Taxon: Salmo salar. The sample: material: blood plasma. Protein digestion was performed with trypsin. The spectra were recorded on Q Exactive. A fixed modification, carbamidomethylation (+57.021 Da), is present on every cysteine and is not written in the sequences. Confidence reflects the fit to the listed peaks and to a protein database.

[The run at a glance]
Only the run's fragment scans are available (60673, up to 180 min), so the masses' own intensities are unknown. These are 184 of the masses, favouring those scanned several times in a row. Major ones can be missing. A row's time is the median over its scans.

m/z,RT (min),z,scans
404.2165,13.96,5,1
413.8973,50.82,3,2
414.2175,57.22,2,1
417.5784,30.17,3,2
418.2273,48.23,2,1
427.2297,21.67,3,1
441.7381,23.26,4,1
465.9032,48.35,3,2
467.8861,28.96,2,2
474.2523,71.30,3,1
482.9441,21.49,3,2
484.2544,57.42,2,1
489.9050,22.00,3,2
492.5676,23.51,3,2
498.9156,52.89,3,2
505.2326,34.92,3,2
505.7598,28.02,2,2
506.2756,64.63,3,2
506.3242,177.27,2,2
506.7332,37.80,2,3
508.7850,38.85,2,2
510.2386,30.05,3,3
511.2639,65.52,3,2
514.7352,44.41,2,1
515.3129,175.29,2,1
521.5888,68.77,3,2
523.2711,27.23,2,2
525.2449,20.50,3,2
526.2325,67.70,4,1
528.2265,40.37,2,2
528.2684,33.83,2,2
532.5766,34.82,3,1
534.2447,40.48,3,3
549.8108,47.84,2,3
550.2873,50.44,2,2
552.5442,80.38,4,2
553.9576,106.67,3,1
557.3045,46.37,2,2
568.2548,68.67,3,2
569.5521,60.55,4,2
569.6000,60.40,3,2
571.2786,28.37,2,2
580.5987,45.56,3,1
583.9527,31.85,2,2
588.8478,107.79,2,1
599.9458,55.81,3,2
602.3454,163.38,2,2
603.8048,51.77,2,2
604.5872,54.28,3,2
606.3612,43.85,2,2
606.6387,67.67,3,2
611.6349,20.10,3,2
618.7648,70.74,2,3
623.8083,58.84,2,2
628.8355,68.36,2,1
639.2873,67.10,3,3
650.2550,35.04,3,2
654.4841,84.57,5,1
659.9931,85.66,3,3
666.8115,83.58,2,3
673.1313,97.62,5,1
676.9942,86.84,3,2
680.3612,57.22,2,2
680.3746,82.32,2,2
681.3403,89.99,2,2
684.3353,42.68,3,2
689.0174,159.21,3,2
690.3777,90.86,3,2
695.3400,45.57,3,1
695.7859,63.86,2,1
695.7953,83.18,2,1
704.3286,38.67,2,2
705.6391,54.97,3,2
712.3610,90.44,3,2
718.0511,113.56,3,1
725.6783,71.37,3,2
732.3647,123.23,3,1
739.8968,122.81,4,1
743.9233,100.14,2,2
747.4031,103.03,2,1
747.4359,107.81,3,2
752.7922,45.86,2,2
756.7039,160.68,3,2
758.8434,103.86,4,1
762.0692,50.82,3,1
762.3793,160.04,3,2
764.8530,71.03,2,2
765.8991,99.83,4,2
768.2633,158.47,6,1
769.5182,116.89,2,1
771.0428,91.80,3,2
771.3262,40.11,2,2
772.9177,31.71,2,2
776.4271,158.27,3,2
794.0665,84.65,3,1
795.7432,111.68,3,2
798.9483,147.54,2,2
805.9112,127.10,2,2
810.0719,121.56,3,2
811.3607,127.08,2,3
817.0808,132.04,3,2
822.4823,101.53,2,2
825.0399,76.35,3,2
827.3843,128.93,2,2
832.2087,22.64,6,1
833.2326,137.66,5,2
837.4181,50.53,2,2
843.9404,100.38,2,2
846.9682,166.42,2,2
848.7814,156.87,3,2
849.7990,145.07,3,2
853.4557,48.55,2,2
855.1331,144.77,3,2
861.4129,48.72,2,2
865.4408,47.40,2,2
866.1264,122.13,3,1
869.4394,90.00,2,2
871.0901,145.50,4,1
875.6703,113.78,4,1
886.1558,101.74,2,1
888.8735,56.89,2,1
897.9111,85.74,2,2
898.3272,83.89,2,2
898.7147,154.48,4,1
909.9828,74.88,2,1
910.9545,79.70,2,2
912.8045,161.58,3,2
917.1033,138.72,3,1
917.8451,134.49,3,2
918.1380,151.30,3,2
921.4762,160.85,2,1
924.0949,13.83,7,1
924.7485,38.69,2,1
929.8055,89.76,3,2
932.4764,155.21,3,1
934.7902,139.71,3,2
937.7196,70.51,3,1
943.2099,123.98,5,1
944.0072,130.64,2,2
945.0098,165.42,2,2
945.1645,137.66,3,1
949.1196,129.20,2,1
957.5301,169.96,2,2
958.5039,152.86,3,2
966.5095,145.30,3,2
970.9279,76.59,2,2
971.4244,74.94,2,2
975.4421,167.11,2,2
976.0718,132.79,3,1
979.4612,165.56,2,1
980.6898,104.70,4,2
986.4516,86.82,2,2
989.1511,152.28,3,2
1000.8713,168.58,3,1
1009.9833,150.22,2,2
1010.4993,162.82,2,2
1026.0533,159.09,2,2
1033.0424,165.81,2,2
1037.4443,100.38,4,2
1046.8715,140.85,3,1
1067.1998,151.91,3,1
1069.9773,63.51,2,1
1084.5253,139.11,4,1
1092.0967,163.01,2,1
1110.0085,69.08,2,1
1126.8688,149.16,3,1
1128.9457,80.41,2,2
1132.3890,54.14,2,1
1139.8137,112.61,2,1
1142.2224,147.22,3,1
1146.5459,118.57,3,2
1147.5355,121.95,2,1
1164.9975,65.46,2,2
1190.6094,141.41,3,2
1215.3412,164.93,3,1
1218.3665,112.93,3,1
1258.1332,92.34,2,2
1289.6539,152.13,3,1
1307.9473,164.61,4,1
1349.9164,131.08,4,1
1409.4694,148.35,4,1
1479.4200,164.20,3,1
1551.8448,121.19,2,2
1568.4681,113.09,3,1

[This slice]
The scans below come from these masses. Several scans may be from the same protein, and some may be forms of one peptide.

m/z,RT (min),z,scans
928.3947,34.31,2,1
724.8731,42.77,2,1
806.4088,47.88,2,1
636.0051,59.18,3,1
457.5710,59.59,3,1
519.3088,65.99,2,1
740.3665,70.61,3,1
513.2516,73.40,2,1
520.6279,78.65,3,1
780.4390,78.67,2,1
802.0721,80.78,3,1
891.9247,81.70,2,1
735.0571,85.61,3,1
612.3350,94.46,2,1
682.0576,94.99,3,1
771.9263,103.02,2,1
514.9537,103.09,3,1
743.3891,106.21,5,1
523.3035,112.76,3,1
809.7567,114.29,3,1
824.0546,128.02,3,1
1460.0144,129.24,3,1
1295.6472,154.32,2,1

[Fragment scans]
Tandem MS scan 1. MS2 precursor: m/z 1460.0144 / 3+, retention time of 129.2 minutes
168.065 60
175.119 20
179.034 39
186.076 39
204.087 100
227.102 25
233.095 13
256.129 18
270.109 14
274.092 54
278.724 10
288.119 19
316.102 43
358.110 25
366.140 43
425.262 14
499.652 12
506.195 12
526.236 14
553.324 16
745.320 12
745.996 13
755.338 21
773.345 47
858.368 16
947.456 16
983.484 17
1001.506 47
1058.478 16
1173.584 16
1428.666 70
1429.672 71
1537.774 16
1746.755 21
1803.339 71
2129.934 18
Leading candidate: GETMSPAVPEMVSVSDTLTWQALAQCGTPECSSAMLQHLR with an M+2 precursor
Conf.: 60%
Next best: none found
From: Apolipoprotein B-100 (LOC106571178, A0A1S3M854), if the peptide is right
Peak assignments: 175.12 is y(1)+; 256.13 is SPA internal; 270.11 is b(3)-H2O+; 288.12 is b(3)+; 425.26 is y(3)+; 506.20 is b(5)+; 553.32 is y(4)+; 755.34 is b(8)-H2O+; 773.35 is b(8)+; 1428.67 is y(12)+; 1429.67 is y(12)+ 13C; 1746.76 is y(15)+

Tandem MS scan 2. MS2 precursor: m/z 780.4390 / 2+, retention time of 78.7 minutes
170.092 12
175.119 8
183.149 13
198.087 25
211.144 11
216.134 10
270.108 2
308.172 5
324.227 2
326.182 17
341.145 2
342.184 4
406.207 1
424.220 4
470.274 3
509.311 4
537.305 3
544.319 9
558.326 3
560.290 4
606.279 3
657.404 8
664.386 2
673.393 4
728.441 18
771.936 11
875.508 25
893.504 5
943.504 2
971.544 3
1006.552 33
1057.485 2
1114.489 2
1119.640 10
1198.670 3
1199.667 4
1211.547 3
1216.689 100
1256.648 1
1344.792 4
Leading candidate: QSKPIMFALGNVVR
Conf.: 99%
Next best: none found
From: Apolipoprotein B-100 (LOC106571178, A0A1S3M854)
Peak assignments: 175.12 is y(1)+; 183.15 is PI-CO internal; 198.09 is b(2)-H2O+; 211.14 is PI internal; 216.13 is SK internal; 326.18 is b(3)-H2O+; 342.18 is PIM internal; 424.22 is b(4)-NH3+; 470.27 is y(4)-NH3+; 537.31 is b(5)-NH3+; 544.32 is y(5)+; 560.29 is PIMFA internal; 657.40 is y(6)+; 664.39 is y(12)-NH3++; 728.44 is y(7)+; 771.94 is parent-NH3++; 875.51 is y(8)+; 1006.55 is y(9)+; 1119.64 is y(10)+; 1199.67 is y(11)-NH3+; 1216.69 is y(11)+; 1344.79 is y(12)+

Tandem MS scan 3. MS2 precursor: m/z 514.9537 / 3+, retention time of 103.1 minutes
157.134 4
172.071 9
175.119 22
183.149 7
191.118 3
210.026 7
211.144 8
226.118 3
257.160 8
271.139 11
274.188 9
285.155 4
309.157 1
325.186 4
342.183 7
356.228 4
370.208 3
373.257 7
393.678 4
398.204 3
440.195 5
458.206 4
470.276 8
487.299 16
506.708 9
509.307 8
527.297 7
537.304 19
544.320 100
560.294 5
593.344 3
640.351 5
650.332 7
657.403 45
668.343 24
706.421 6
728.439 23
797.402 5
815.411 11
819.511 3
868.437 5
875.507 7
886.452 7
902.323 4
Against scan 2, the neutral mass is about 17.02 Da lighter. The peaks in common include that scan's y(1)+, y(5)+, y(6)+, y(7)+ and y(8)+.
Leading candidate: [Gln->pyro-Glu]-QSKPIMFALGNVVR
Conf.: 99%
Next best: none found
From: Apolipoprotein B-100 (LOC106571178, A0A1S3M854)
Peak assignments: 172.07 is GN internal; 175.12 is y(1)+; 183.15 is PI-CO internal; 211.14 is PI internal; 257.16 is y(2)-NH3+; 271.14 is GNV internal; 274.19 is y(2)+; 285.16 is LGN internal; 309.16 is b(3)-H2O+; 342.18 is PIM internal; 356.23 is y(3)-NH3+; 370.21 is GNVV internal; 373.26 is y(3)+; 470.28 is y(4)-NH3+; 487.30 is y(4)+; 509.31 is a(5)+; 527.30 is y(5)-NH3+; 537.30 is b(5)+; 544.32 is y(5)+; 560.29 is PIMFA internal; 640.35 is a(6)+; 650.33 is b(6)-H2O+; 657.40 is y(6)+; 668.34 is b(6)+; 728.44 is y(7)+; 797.40 is b(7)-H2O+; 815.41 is b(7)+; 868.44 is b(8)-H2O+; 875.51 is y(8)+; 886.45 is b(8)+

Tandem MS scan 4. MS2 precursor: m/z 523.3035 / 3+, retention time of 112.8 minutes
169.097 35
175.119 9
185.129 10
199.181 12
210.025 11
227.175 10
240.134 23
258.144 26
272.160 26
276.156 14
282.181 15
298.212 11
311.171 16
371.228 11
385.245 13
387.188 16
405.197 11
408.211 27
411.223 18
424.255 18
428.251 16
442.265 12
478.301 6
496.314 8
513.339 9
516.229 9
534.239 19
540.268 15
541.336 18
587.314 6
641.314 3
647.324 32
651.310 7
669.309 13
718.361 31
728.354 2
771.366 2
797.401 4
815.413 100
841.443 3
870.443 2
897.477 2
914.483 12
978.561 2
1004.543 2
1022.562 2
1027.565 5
Leading candidate: GIVSALIVPALEEEK
Conf.: 99%
Next best: none found
From: Apolipoprotein B-100 (LOC106571178, A0A1S3M854)
Peak assignments: 169.10 is PA internal; 185.13 is AL internal; 199.18 is LI-CO internal; 227.18 is LI internal; 258.14 is y(2)-H2O+; 272.16 is SAL internal; 276.16 is y(2)+; 282.18 is PAL internal; 298.21 is ALI internal; 371.23 is IVSA internal; 385.25 is SALI internal; 387.19 is y(3)-H2O+; 405.20 is y(3)+; 408.21 is y(7)++; 411.22 is PALE internal; 428.25 is b(5)+; 513.34 is a(6)+; 516.23 is y(4)-H2O+; 534.24 is y(4)+; 540.27 is PALEE internal; 541.34 is b(6)+; 647.32 is y(5)+; 669.31 is PALEEE internal; 718.36 is y(6)+; 797.40 is y(7)-H2O+; 815.41 is y(7)+; 914.48 is y(8)+; 1027.57 is y(9)+

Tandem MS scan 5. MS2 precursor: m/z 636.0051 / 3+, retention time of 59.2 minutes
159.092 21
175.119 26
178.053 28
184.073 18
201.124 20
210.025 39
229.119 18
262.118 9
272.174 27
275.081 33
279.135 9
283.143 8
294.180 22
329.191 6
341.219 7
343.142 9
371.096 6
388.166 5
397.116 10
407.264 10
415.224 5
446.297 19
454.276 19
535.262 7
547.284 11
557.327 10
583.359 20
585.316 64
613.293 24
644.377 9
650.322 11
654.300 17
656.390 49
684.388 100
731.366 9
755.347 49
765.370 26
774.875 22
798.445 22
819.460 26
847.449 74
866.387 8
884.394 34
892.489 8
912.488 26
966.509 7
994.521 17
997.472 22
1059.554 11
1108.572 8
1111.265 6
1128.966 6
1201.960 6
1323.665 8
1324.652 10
Leading candidate: RPLSMVYFNSQHSIVK
Conf.: 99%
Next best: none found
From: Inhibin beta B chain (LOC106582672, A0A1S3P1N4)
Peak assignments: 175.12 is b(3)-H2O++; 201.12 is LS internal; 262.12 is FN internal; 415.22 is b(7)-H2O++; 446.30 is y(4)+; 454.28 is b(4)+; 557.33 is a(5)+; 583.36 is y(5)+; 585.32 is b(5)+; 656.39 is a(6)+; 684.39 is b(6)+; 765.37 is b(13)-H2O++; 798.45 is y(7)+; 819.46 is a(7)+; 847.45 is b(7)+; 912.49 is y(8)+; 994.52 is b(8)+; 1059.55 is y(9)+; 1108.57 is b(9)+; 1323.67 is b(11)+

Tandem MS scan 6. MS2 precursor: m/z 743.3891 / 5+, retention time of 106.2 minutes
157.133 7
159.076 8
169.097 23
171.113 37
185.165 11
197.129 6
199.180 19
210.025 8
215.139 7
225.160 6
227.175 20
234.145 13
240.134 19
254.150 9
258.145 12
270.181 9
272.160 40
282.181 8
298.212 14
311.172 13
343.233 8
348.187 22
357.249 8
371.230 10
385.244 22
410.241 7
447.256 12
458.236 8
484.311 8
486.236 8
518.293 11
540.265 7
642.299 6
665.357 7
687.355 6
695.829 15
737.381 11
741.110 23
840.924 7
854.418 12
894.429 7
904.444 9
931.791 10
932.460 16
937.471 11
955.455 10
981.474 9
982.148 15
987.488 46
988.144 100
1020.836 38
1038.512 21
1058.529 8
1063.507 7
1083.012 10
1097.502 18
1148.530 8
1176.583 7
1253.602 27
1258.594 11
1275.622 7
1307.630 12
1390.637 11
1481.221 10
Leading candidate: GIVSALIVPALEEEKNKDMATLHGVCGTNFAVNSK
Conf.: 90%
Next best: none found
From: Apolipoprotein B-100 (LOC106571178, A0A1S3M854)
Peak assignments: 171.11 is b(2)+; 234.15 is y(2)+; 240.13 is VSA-H2O internal; 254.15 is SAL-H2O internal; 258.15 is VSA internal; 270.18 is b(3)+; 272.16 is SAL internal; 282.18 is PAL internal; 298.21 is ALI internal; 348.19 is y(3)+; 371.23 is IVSA internal; 385.24 is SALI internal; 410.24 is b(5)-H2O+; 447.26 is y(4)+; 518.29 is y(5)+; 540.27 is PALEE internal; 665.36 is y(6)+; 695.83 is y(13)++; 937.47 is y(9)+; 987.49 is y(27)+++; 1097.50 is y(10)+; 1253.60 is y(12)+; 1275.62 is y(23)++; 1390.64 is y(13)+

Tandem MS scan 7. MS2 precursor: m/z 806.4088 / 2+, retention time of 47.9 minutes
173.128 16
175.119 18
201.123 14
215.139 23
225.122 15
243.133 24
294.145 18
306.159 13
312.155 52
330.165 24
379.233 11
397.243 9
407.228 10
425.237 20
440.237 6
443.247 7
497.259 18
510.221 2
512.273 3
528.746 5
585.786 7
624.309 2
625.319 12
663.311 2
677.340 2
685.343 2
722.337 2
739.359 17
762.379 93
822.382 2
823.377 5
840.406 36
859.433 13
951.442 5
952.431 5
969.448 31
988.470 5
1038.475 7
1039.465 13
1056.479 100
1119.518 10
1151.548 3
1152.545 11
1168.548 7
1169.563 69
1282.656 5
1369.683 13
Leading candidate: ELSILSETNQGHQR
Conf.: 99%
Next best: none found
From: Apolipoprotein B-100 (LOC106571178, A0A1S3M854)
Peak assignments: 173.13 is LS-CO internal; 175.12 is y(1)+; 201.12 is LS internal; 215.14 is a(2)+; 225.12 is b(2)-H2O+; 243.13 is b(2)+; 312.16 is b(3)-H2O+; 330.17 is b(3)+; 425.24 is b(4)-H2O+; 440.24 is y(3)+; 443.25 is b(4)+; 497.26 is y(4)+; 528.75 is y(9)++; 625.32 is y(5)+; 685.34 is y(12)++; 722.34 is y(6)-NH3+; 739.36 is y(6)+; 823.38 is y(7)-NH3+; 840.41 is y(7)+; 951.44 is y(8)-H2O+; 952.43 is y(8)-NH3+; 969.45 is y(8)+; 1038.48 is y(9)-H2O+; 1039.47 is y(9)-NH3+; 1056.48 is y(9)+; 1151.55 is y(10)-H2O+; 1152.55 is y(10)-NH3+; 1169.56 is y(10)+; 1282.66 is y(11)+; 1369.68 is y(12)+

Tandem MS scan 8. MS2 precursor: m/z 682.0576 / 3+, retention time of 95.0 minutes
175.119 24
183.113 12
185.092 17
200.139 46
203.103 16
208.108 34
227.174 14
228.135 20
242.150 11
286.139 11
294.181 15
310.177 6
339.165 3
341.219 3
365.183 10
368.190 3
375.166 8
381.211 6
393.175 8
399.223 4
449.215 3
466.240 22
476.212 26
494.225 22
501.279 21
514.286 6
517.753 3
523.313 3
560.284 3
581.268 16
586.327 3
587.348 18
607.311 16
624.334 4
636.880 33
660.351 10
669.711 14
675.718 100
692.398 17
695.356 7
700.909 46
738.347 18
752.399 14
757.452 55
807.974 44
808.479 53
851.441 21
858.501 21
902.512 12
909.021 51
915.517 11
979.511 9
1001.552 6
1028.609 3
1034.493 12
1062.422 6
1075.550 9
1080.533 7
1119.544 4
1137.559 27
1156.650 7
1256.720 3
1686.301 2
Leading candidate: QPTTTLQVQLAAIQAFRR with an M+2 precursor
Conf.: 99%
Next best: none found
From: Apolipoprotein B-100 (LOC106571178, A0A1S3M854)
Peak assignments: 175.12 is y(1)+; 185.09 is TT-H2O internal; 200.14 is QV-CO internal; 203.10 is TT internal; 208.11 is b(2)-H2O+; 228.14 is QV internal; 242.15 is LQ internal; 341.22 is LQV internal; 514.29 is PTTTL internal; 523.31 is y(9)++; 587.35 is y(10)++; 624.33 is b(6)-H2O+; 636.88 is y(11)++; 660.35 is y(5)-NH3+; 675.72 is parent-NH3+++; 692.40 is y(12)-NH3++; 700.91 is y(12)++; 752.40 is b(7)-H2O+; 757.45 is y(13)++; 807.97 is y(14)++; 808.48 is y(14)++ 13C; 858.50 is y(15)++; 909.02 is y(16)++; 915.52 is y(8)-NH3+; 979.51 is b(9)-H2O+; 1028.61 is y(9)-NH3+; 1156.65 is y(10)-NH3+

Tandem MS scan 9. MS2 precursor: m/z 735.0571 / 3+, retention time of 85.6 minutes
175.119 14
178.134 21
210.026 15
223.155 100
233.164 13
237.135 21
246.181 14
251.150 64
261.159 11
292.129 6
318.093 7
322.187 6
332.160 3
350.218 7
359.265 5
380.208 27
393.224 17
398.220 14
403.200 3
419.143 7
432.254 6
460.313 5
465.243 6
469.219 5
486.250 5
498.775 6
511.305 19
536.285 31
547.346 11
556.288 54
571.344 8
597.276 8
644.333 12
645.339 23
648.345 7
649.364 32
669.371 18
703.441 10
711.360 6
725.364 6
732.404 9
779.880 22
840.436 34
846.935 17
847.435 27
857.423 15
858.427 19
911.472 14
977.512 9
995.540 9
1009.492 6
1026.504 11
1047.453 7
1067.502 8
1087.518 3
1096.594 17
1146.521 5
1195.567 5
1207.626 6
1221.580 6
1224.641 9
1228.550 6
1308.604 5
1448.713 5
Leading candidate: HIFLPFSHQTEYGVSTLVK
Conf.: 99%
Next best: none found
From: Apolipoprotein B-100 (LOC106571178, A0A1S3M854)
Peak assignments: 223.16 is a(2)+; 246.18 is y(2)+; 251.15 is b(2)+; 332.16 is PFS internal; 359.27 is y(3)+; 380.21 is b(3)-H2O+; 398.22 is b(3)+; 460.31 is y(4)+; 469.22 is PFSH internal; 511.31 is b(4)+; 547.35 is y(5)+; 597.28 is PFSHQ internal; 703.44 is y(7)+; 846.94 is y(15)++; 847.44 is y(15)++ 13C; 995.54 is y(9)+; 1096.59 is y(10)+; 1207.63 is y(11)-NH3+; 1224.64 is y(11)+

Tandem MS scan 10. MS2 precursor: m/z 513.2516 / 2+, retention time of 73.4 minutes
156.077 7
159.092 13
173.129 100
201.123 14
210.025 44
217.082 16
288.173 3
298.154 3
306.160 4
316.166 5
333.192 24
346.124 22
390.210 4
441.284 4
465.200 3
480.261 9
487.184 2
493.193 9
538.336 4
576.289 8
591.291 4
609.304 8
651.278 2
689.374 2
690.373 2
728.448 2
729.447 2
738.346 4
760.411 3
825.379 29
Leading candidate: SLSEEFWK
Conf.: 99%
Next best: none found
From: Complement component C7 (CO7, B5X0R1)
Peak assignments: 159.09 is imm W; 173.13 is a(2)+; 201.12 is b(2)+; 217.08 is SE internal; 316.17 is y(2)-NH3+; 333.19 is y(2)+; 346.12 is SEE internal; 480.26 is y(3)+; 493.19 is SEEF internal; 591.29 is y(4)-H2O+; 609.30 is y(4)+; 738.35 is y(5)+; 825.38 is y(6)+

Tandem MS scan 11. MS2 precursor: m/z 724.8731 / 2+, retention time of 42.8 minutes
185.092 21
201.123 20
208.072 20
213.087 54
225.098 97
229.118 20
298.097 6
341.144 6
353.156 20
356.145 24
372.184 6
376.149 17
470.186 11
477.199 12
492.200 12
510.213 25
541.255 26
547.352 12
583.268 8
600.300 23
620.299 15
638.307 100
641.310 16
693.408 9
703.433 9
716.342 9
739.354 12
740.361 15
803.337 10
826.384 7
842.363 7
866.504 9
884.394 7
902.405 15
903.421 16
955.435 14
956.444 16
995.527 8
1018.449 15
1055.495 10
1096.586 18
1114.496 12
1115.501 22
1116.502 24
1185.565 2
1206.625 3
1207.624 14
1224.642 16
Compared with scan 9, this peptide measures about 754.42 Da lighter. The peaks in common include that scan's y(5)+, y(7)+, y(9)+, y(10)+ and y(11)+.
Leading candidate: SHQTEYGVSTLVK
Conf.: 99%
Next best: none found
From: Apolipoprotein B-100 (LOC106571178, A0A1S3M854)
Peak assignments: 225.10 is b(2)+; 353.16 is b(3)+; 547.35 is y(5)+; 703.43 is y(7)+; 803.34 is b(7)+; 866.50 is y(8)+; 884.39 is b(8)-H2O+; 902.41 is b(8)+; 995.53 is y(9)+; 1096.59 is y(10)+; 1185.57 is b(11)-H2O+; 1206.63 is y(11)-H2O+; 1207.62 is y(11)-NH3+; 1224.64 is y(11)+

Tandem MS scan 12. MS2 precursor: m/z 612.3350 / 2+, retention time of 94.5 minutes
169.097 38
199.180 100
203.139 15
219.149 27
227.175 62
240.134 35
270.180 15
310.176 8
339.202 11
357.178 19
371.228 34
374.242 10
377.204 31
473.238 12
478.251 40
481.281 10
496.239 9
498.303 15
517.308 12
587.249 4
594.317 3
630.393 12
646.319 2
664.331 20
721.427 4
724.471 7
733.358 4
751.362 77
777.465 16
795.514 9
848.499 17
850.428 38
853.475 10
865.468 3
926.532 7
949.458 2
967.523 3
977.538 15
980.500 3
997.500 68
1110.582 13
Leading candidate: ILFVSWTTEK
Conf.: 99%
Next best: none found
From: Complement component C7 (CO7, B5X0R1)
Peak assignments: 199.18 is a(2)+; 227.18 is b(2)+; 374.24 is b(3)+; 377.20 is y(3)+; 478.25 is y(4)+; 646.32 is y(5)-H2O+; 664.33 is y(5)+; 733.36 is y(6)-H2O+; 751.36 is y(6)+; 850.43 is y(7)+; 997.50 is y(8)+; 1110.58 is y(9)+

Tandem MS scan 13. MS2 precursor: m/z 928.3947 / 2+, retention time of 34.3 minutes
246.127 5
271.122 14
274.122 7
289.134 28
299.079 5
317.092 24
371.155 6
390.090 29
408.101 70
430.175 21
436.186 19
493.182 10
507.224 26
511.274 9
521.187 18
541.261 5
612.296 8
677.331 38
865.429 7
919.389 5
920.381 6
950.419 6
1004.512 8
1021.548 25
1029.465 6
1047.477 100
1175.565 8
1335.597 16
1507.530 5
Leading candidate: CSCICKPGTDGLACEK
Conf.: 99%
Next best: none found
From: Complement component C7 (CO7, B5X0R1)
Peak assignments: 246.13 is CI-CO internal; 274.12 is CI internal; 289.13 is CK internal; 371.16 is PGTD internal; 390.09 is b(3)-H2O+; 408.10 is b(3)+; 436.19 is y(3)+; 507.22 is y(4)+; 521.19 is b(4)+; 541.26 is PGTDGL internal; 677.33 is y(6)+; 919.39 is parent-H2O++; 950.42 is y(9)+; 1029.47 is y(10)-H2O+; 1047.48 is y(10)+; 1175.57 is y(11)+; 1335.60 is y(12)+

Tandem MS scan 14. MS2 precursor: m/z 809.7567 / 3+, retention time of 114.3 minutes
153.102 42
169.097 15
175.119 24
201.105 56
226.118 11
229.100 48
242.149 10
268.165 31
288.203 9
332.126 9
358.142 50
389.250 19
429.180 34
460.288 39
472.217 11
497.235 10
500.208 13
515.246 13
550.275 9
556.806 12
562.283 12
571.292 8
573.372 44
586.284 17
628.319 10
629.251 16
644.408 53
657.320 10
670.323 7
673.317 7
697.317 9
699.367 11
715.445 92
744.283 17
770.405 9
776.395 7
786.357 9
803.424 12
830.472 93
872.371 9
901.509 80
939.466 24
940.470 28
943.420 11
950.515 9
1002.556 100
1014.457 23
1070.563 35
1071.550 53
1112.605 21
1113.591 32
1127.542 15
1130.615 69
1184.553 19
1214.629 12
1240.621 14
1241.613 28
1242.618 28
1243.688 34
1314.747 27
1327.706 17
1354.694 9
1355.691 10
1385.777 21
Leading candidate: GLPMEAAEDKAAIQTADAALATLR
Conf.: 99%
Next best: none found
From: Apolipoprotein B-100 (LOC106571178, A0A1S3M854)
Peak assignments: 153.10 is b(2)-H2O+; 175.12 is y(1)+; 201.11 is PM-CO internal; 229.10 is PM internal; 242.15 is IQ internal; 268.17 is b(3)+; 288.20 is y(2)+; 332.13 is MEA internal; 358.14 is PME internal; 389.25 is y(3)+; 429.18 is PMEA internal; 460.29 is y(4)+; 556.81 is y(11)-H2O++; 573.37 is y(5)+; 644.41 is y(6)+; 670.32 is b(7)+; 715.45 is y(7)+; 830.47 is y(8)+; 901.51 is y(9)+; 950.52 is y(19)++; 1002.56 is y(10)+; 1071.55 is y(21)-H2O++; 1112.61 is y(11)-H2O+; 1113.59 is y(11)-NH3+; 1130.62 is y(11)+; 1184.55 is b(12)+; 1243.69 is y(12)+; 1314.75 is y(13)+; 1385.78 is y(14)+

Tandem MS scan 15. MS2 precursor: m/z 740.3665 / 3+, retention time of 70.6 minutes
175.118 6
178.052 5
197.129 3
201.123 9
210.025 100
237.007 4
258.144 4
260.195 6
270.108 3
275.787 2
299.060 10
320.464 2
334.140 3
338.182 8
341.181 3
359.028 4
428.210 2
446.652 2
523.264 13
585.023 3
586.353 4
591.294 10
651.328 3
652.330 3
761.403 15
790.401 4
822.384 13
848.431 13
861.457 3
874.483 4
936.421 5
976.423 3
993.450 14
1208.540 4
Leading candidate: IGPDGSVLTVANTGNGNQGQYR with an M+1 precursor
Conf.: 90%
Next best: none found
From: Basement membrane-specific heparan sulfate proteoglycan core protein (LOC106592278, A0ABM3CJF6)
Peak assignments: 175.12 is y(1)+; 270.11 is GPD internal; 338.18 is y(2)+; 523.26 is y(4)+; 651.33 is y(5)+; 652.33 is y(5)+ 13C; 822.38 is y(7)+; 936.42 is y(8)+; 976.42 is y(9)-NH3+; 993.45 is y(9)+; 1208.54 is y(11)+

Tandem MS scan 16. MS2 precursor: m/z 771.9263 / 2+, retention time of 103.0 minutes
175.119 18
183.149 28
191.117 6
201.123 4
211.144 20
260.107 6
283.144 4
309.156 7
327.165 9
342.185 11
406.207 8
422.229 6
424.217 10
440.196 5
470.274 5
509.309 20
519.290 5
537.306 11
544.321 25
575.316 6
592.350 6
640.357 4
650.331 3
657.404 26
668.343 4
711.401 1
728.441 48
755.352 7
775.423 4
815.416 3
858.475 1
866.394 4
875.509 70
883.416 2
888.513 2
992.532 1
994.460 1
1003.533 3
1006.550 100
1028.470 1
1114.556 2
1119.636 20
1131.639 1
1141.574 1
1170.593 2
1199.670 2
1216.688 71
Same neutral mass as scan 3, at another charge and at about the same time. The peaks in common include that scan's b(5)+, b(6)+, b(7)+, y(1)+, y(5)+, y(6)+, y(7)+ and y(8)+.
Leading candidate: [Gln->pyro-Glu]-QSKPIMFALGNVVR
Conf.: 99%
Next best: none found
From: Apolipoprotein B-100 (LOC106571178, A0A1S3M854)
Peak assignments: 175.12 is y(1)+; 183.15 is PI-CO internal; 211.14 is PI internal; 309.16 is b(3)-H2O+; 327.17 is b(3)+; 342.19 is PIM internal; 406.21 is b(4)-H2O+; 424.22 is b(4)+; 470.27 is y(4)-NH3+; 509.31 is a(5)+; 519.29 is b(5)-H2O+; 537.31 is b(5)+; 544.32 is y(5)+; 650.33 is b(6)-H2O+; 657.40 is y(6)+; 668.34 is b(6)+; 728.44 is y(7)+; 815.42 is b(7)+; 858.48 is y(8)-NH3+; 875.51 is y(8)+; 1006.55 is y(9)+; 1119.64 is y(10)+; 1170.59 is b(11)+; 1199.67 is y(11)-NH3+; 1216.69 is y(11)+

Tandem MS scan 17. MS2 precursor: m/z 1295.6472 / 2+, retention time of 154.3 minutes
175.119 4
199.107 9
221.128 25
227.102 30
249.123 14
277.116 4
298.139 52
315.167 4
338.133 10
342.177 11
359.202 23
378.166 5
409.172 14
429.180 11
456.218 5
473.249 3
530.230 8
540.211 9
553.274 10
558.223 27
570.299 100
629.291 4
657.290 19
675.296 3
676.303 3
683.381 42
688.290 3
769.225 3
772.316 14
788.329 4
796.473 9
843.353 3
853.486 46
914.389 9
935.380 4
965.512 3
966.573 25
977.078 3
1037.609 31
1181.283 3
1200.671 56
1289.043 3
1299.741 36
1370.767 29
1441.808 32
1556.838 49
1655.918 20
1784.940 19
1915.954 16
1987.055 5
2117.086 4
Leading candidate: TFEPEAMEVDAAVYALGLLPNPSR
Conf.: 99%
Next best: none found
From: Apolipoprotein B-100 (LOC106571178, A0A1S3M854)
Peak assignments: 175.12 is y(1)+; 199.11 is EP-CO internal; 221.13 is a(2)+; 227.10 is EP internal; 249.12 is b(2)+; 277.12 is FE internal; 298.14 is PEA internal; 342.18 is y(3)-NH3+; 359.20 is y(3)+; 378.17 is b(3)+; 429.18 is PEAM internal; 456.22 is y(4)-NH3+; 473.25 is y(4)+; 553.27 is y(5)-NH3+; 558.22 is PEAME internal; 570.30 is y(5)+; 657.29 is b(6)-H2O+; 675.30 is b(6)+; 683.38 is y(6)+; 788.33 is b(7)-H2O+; 796.47 is y(7)+; 853.49 is y(8)+; 935.38 is b(8)+; 966.57 is y(9)+; 1037.61 is y(10)+; 1200.67 is y(11)+; 1299.74 is y(12)+; 1370.77 is y(13)+; 1441.81 is y(14)+; 1556.84 is y(15)+; 1655.92 is y(16)+; 1784.94 is y(17)+; 1987.06 is y(19)+

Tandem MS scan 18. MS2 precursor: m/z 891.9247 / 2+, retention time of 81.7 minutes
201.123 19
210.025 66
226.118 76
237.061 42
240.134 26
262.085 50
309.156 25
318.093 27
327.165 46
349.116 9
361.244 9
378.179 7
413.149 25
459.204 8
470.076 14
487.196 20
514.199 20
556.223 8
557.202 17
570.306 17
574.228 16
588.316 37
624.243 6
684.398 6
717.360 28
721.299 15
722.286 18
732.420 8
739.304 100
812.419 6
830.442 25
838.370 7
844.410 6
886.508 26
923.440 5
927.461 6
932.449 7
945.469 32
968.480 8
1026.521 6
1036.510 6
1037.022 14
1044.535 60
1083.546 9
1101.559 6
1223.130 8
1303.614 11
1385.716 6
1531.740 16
Leading candidate: VTCKVEIDVPQTCSF
Conf.: 99%
Next best: none found
From: Apolipoprotein B-100 (LOC106571178, A0A1S3M854)
Peak assignments: 201.12 is b(2)+; 226.12 is PQ internal; 262.09 is TC internal; 309.16 is PQT-H2O internal; 327.17 is PQT internal; 349.12 is TCS internal; 413.15 is y(3)+; 487.20 is PQTC internal; 514.20 is y(4)+; 570.31 is b(5)-H2O+; 574.23 is PQTCS internal; 588.32 is b(5)+; 624.24 is y(5)-H2O+; 717.36 is b(6)+; 721.30 is y(6)-H2O+; 722.29 is y(6)-NH3+; 739.30 is y(6)+; 812.42 is b(7)-H2O+; 830.44 is b(7)+; 838.37 is y(7)+; 927.46 is b(8)-H2O+; 945.47 is b(8)+; 1026.52 is b(9)-H2O+; 1044.54 is b(9)+

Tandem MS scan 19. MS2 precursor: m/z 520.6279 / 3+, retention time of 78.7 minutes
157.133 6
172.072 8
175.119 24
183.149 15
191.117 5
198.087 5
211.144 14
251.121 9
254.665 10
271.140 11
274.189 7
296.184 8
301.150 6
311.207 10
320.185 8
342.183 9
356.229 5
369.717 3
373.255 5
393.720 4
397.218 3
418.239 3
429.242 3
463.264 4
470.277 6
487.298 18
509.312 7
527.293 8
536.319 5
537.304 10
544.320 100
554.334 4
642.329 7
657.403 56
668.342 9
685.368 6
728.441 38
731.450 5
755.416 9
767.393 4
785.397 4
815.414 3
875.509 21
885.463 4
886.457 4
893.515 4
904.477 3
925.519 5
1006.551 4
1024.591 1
Same neutral mass as scan 2, in a different charge state and at about the same time. Recurring here: scan 2's y(1)+, y(5)+, y(6)+, y(7)+, y(8)+ and y(9)+.
Leading candidate: QSKPIMFALGNVVR
Conf.: 99%
Next best: none found
From: Apolipoprotein B-100 (LOC106571178, A0A1S3M854)
Peak assignments: 172.07 is GN internal; 175.12 is y(1)+; 183.15 is PI-CO internal; 198.09 is b(2)-H2O+; 211.14 is PI internal; 271.14 is GNV internal; 274.19 is y(2)+; 342.18 is PIM internal; 356.23 is y(3)-NH3+; 373.26 is y(3)+; 470.28 is y(4)-NH3+; 487.30 is y(4)+; 527.29 is y(5)-NH3+; 536.32 is b(5)-H2O+; 544.32 is y(5)+; 554.33 is b(5)+; 657.40 is y(6)+; 668.34 is b(6)-NH3+; 685.37 is b(6)+; 728.44 is y(7)+; 815.41 is b(7)-NH3+; 875.51 is y(8)+; 885.46 is b(8)-H2O+; 886.46 is b(8)-NH3+; 1006.55 is y(9)+

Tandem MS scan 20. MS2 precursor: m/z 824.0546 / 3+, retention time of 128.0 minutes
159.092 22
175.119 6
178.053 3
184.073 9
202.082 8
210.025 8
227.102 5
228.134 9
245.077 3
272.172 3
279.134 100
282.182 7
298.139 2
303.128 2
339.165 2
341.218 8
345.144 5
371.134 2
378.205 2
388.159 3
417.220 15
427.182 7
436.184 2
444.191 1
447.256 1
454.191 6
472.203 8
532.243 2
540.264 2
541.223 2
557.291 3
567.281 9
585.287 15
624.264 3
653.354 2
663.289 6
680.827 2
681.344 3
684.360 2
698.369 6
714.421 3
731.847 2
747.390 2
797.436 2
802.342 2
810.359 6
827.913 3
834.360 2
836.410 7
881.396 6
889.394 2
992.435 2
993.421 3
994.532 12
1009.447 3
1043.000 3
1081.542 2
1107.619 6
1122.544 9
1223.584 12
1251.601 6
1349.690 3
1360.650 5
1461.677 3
Leading candidate: SNWYTFPITHTLQAFMDGGQR
Conf.: 99%
Next best: none found
From: Inhibin beta B chain (LOC106582672, A0A1S3P1N4)
Peak assignments: 159.09 is imm W; 175.12 is y(1)+; 184.07 is b(2)-H2O+; 202.08 is b(2)+; 371.13 is b(3)-NH3+; 388.16 is b(3)+; 417.22 is y(4)+; 532.24 is y(5)+; 663.29 is y(6)+; 680.83 is y(12)++; 810.36 is y(7)+; 827.91 is y(15)-NH3++; 836.41 is y(15)++; 881.40 is y(8)+; 992.44 is b(8)-NH3+; 1009.45 is y(9)+; 1122.54 is y(10)+; 1223.58 is y(11)+; 1360.65 is y(12)+; 1461.68 is y(13)+

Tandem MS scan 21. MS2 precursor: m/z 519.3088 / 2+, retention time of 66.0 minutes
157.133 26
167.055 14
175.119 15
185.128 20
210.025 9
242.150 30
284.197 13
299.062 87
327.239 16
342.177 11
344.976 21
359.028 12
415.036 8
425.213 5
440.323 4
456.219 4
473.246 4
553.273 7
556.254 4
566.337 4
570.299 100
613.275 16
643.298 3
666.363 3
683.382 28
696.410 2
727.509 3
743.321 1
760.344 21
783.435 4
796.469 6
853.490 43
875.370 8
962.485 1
Against scan 17, this peptide measures about 1552.68 Da lighter. Shared peaks include that scan's y(1)+, y(4)+, y(5)+, y(6)+, y(7)+ and y(8)+.
Leading candidate: ALGLLPNPSR
Conf.: 99%
Next best: none found
From: Apolipoprotein B-100 (LOC106571178, A0A1S3M854)
Peak assignments: 157.13 is a(2)+; 175.12 is y(1)+; 185.13 is b(2)+; 242.15 is b(3)+; 284.20 is LGL internal; 342.18 is y(3)-NH3+; 456.22 is y(4)-NH3+; 473.25 is y(4)+; 553.27 is y(5)-NH3+; 570.30 is y(5)+; 666.36 is y(6)-NH3+; 683.38 is y(6)+; 796.47 is y(7)+; 853.49 is y(8)+

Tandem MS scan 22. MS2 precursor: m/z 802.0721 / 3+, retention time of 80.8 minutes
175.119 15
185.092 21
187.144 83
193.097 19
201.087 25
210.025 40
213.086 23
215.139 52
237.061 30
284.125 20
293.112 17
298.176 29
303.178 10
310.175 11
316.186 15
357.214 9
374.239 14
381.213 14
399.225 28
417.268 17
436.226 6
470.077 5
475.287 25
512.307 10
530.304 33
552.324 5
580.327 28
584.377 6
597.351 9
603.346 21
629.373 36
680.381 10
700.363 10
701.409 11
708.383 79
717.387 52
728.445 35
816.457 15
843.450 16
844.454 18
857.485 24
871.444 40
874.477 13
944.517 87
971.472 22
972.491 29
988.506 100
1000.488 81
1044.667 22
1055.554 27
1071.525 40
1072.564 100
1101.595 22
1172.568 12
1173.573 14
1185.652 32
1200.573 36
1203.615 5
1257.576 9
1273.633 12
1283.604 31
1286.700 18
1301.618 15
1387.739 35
Leading candidate: RFLYQYEAETLN[Deamidated]GVNGATNLK with an M+2 precursor
Conf.: 85%
Next best: none found
From: Apolipoprotein B-100 (LOC106571178, A0A1S3M854)
Peak assignments: 357.21 is y(3)-NH3+; 374.24 is y(3)+; 436.23 is b(6)++; 475.29 is y(4)+; 580.33 is b(4)+; 603.35 is y(6)+; 700.36 is y(7)-NH3+; 708.38 is b(5)+; 717.39 is y(7)+; 816.46 is y(8)+; 843.45 is a(6)+; 844.45 is a(6)+ 13C; 871.44 is b(6)+; 971.47 is y(10)-NH3+; 972.49 is a(7)+; 988.51 is y(10)+; 1000.49 is b(7)+; 1071.53 is b(8)+; 1101.60 is y(11)+; 1172.57 is a(9)+; 1173.57 is a(9)+ 13C; 1200.57 is b(9)+; 1283.60 is b(10)-H2O+; 1301.62 is b(10)+

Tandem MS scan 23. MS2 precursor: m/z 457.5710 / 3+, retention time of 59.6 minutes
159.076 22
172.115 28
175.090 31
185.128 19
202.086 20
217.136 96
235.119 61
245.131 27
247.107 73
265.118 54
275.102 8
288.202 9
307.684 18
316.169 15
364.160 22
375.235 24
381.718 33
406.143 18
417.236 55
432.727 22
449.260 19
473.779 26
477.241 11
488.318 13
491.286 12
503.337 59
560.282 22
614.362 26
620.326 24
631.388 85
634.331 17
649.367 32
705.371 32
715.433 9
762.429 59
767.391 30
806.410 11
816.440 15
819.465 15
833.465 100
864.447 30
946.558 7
Leading candidate: EYMIAMQSLRK with an M+1 precursor
Conf.: 90%
Next best: none found
From: Serotransferrin-1 (tf1, P80426) (or a close relative)
Peak assignments: 185.13 is IA internal; 217.14 is MI-CO internal; 245.13 is MI internal; 265.12 is a(2)+; 275.10 is b(2)-H2O+; 307.68 is y(5)-NH3++; 316.17 is MIA internal; 381.72 is y(6)++; 406.14 is b(3)-H2O+; 417.24 is y(7)++; 473.78 is y(8)++; 614.36 is y(5)-NH3+; 631.39 is y(5)+; 762.43 is y(6)+; 816.44 is y(7)-NH3+; 833.47 is y(7)+; 946.56 is y(8)+

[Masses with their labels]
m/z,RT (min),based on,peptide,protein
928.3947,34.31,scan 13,CSCICKPGTDGLACEK,CO7
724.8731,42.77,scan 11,SHQTEYGVSTLVK,Apolipoprotein B-100 (A0A1S3M854)
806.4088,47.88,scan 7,ELSILSETNQGHQR,Apolipoprotein B-100 (A0A1S3M854)
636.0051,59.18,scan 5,RPLSMVYFNSQHSIVK,Inhibin beta B chain (A0A1S3P1N4)
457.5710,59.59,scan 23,EYMIAMQSLRK with an M+1 precursor,tf1 (or a close relative)
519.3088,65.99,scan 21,ALGLLPNPSR,Apolipoprotein B-100 (A0A1S3M854)
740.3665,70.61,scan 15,IGPDGSVLTVANTGNGNQGQYR with an M+1 precursor,Basement membrane-specific heparan sulfate proteoglycan core protein (A0ABM3CJF6)
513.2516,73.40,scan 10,SLSEEFWK,CO7
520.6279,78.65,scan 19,QSKPIMFALGNVVR,Apolipoprotein B-100 (A0A1S3M854)
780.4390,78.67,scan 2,QSKPIMFALGNVVR,Apolipoprotein B-100 (A0A1S3M854)
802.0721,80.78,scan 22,RFLYQYEAETLN[Deamidated]GVNGATNLK with an M+2 precursor,Apolipoprotein B-100 (A0A1S3M854)
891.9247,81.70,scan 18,VTCKVEIDVPQTCSF,Apolipoprotein B-100 (A0A1S3M854)
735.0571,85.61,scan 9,HIFLPFSHQTEYGVSTLVK,Apolipoprotein B-100 (A0A1S3M854)
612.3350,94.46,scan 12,ILFVSWTTEK,CO7
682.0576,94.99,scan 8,QPTTTLQVQLAAIQAFRR with an M+2 precursor,Apolipoprotein B-100 (A0A1S3M854)
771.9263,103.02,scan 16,[Gln->pyro-Glu]-QSKPIMFALGNVVR,Apolipoprotein B-100 (A0A1S3M854)
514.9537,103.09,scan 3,[Gln->pyro-Glu]-QSKPIMFALGNVVR,Apolipoprotein B-100 (A0A1S3M854)
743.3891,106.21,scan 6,GIVSALIVPALEEEKNKDMATLHGVCGTNFAVNSK,Apolipoprotein B-100 (A0A1S3M854)
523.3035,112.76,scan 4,GIVSALIVPALEEEK,Apolipoprotein B-100 (A0A1S3M854)
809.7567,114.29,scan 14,GLPMEAAEDKAAIQTADAALATLR,Apolipoprotein B-100 (A0A1S3M854)
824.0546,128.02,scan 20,SNWYTFPITHTLQAFMDGGQR,Inhibin beta B chain (A0A1S3P1N4)
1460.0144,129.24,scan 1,GETMSPAVPEMVSVSDTLTWQALAQCGTPECSSAMLQHLR with an M+2 precursor (uncertain),"Apolipoprotein B-100 (A0A1S3M854), if the peptide is right"
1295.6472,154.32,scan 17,TFEPEAMEVDAAVYALGLLPNPSR,Apolipoprotein B-100 (A0A1S3M854)

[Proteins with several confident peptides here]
- Scans 2, 3, 4, 6, 7, 8, 9, 11, 14, 16, 17, 18, 19, 21 and 22: 12 peptides of Apolipoprotein B-100 (LOC106571178, A0A1S3M854). These scans cover residues 43-63, 68-82, 151-185, 254-272, 297-334, 390-413, 427-440 and 506-523 of its 3313 residues. Scan 1 may belong here too.
- Scans 5 and 20: 2 peptides of Inhibin beta B chain (LOC106582672, A0A1S3P1N4). These scans cover residues 227-247 and 387-402 of its 416 residues.
- Scans 10, 12 and 13: 3 peptides of Complement component C7 (CO7, B5X0R1). These scans cover residues 265-272, 338-347 and 470-485 of its 845 residues.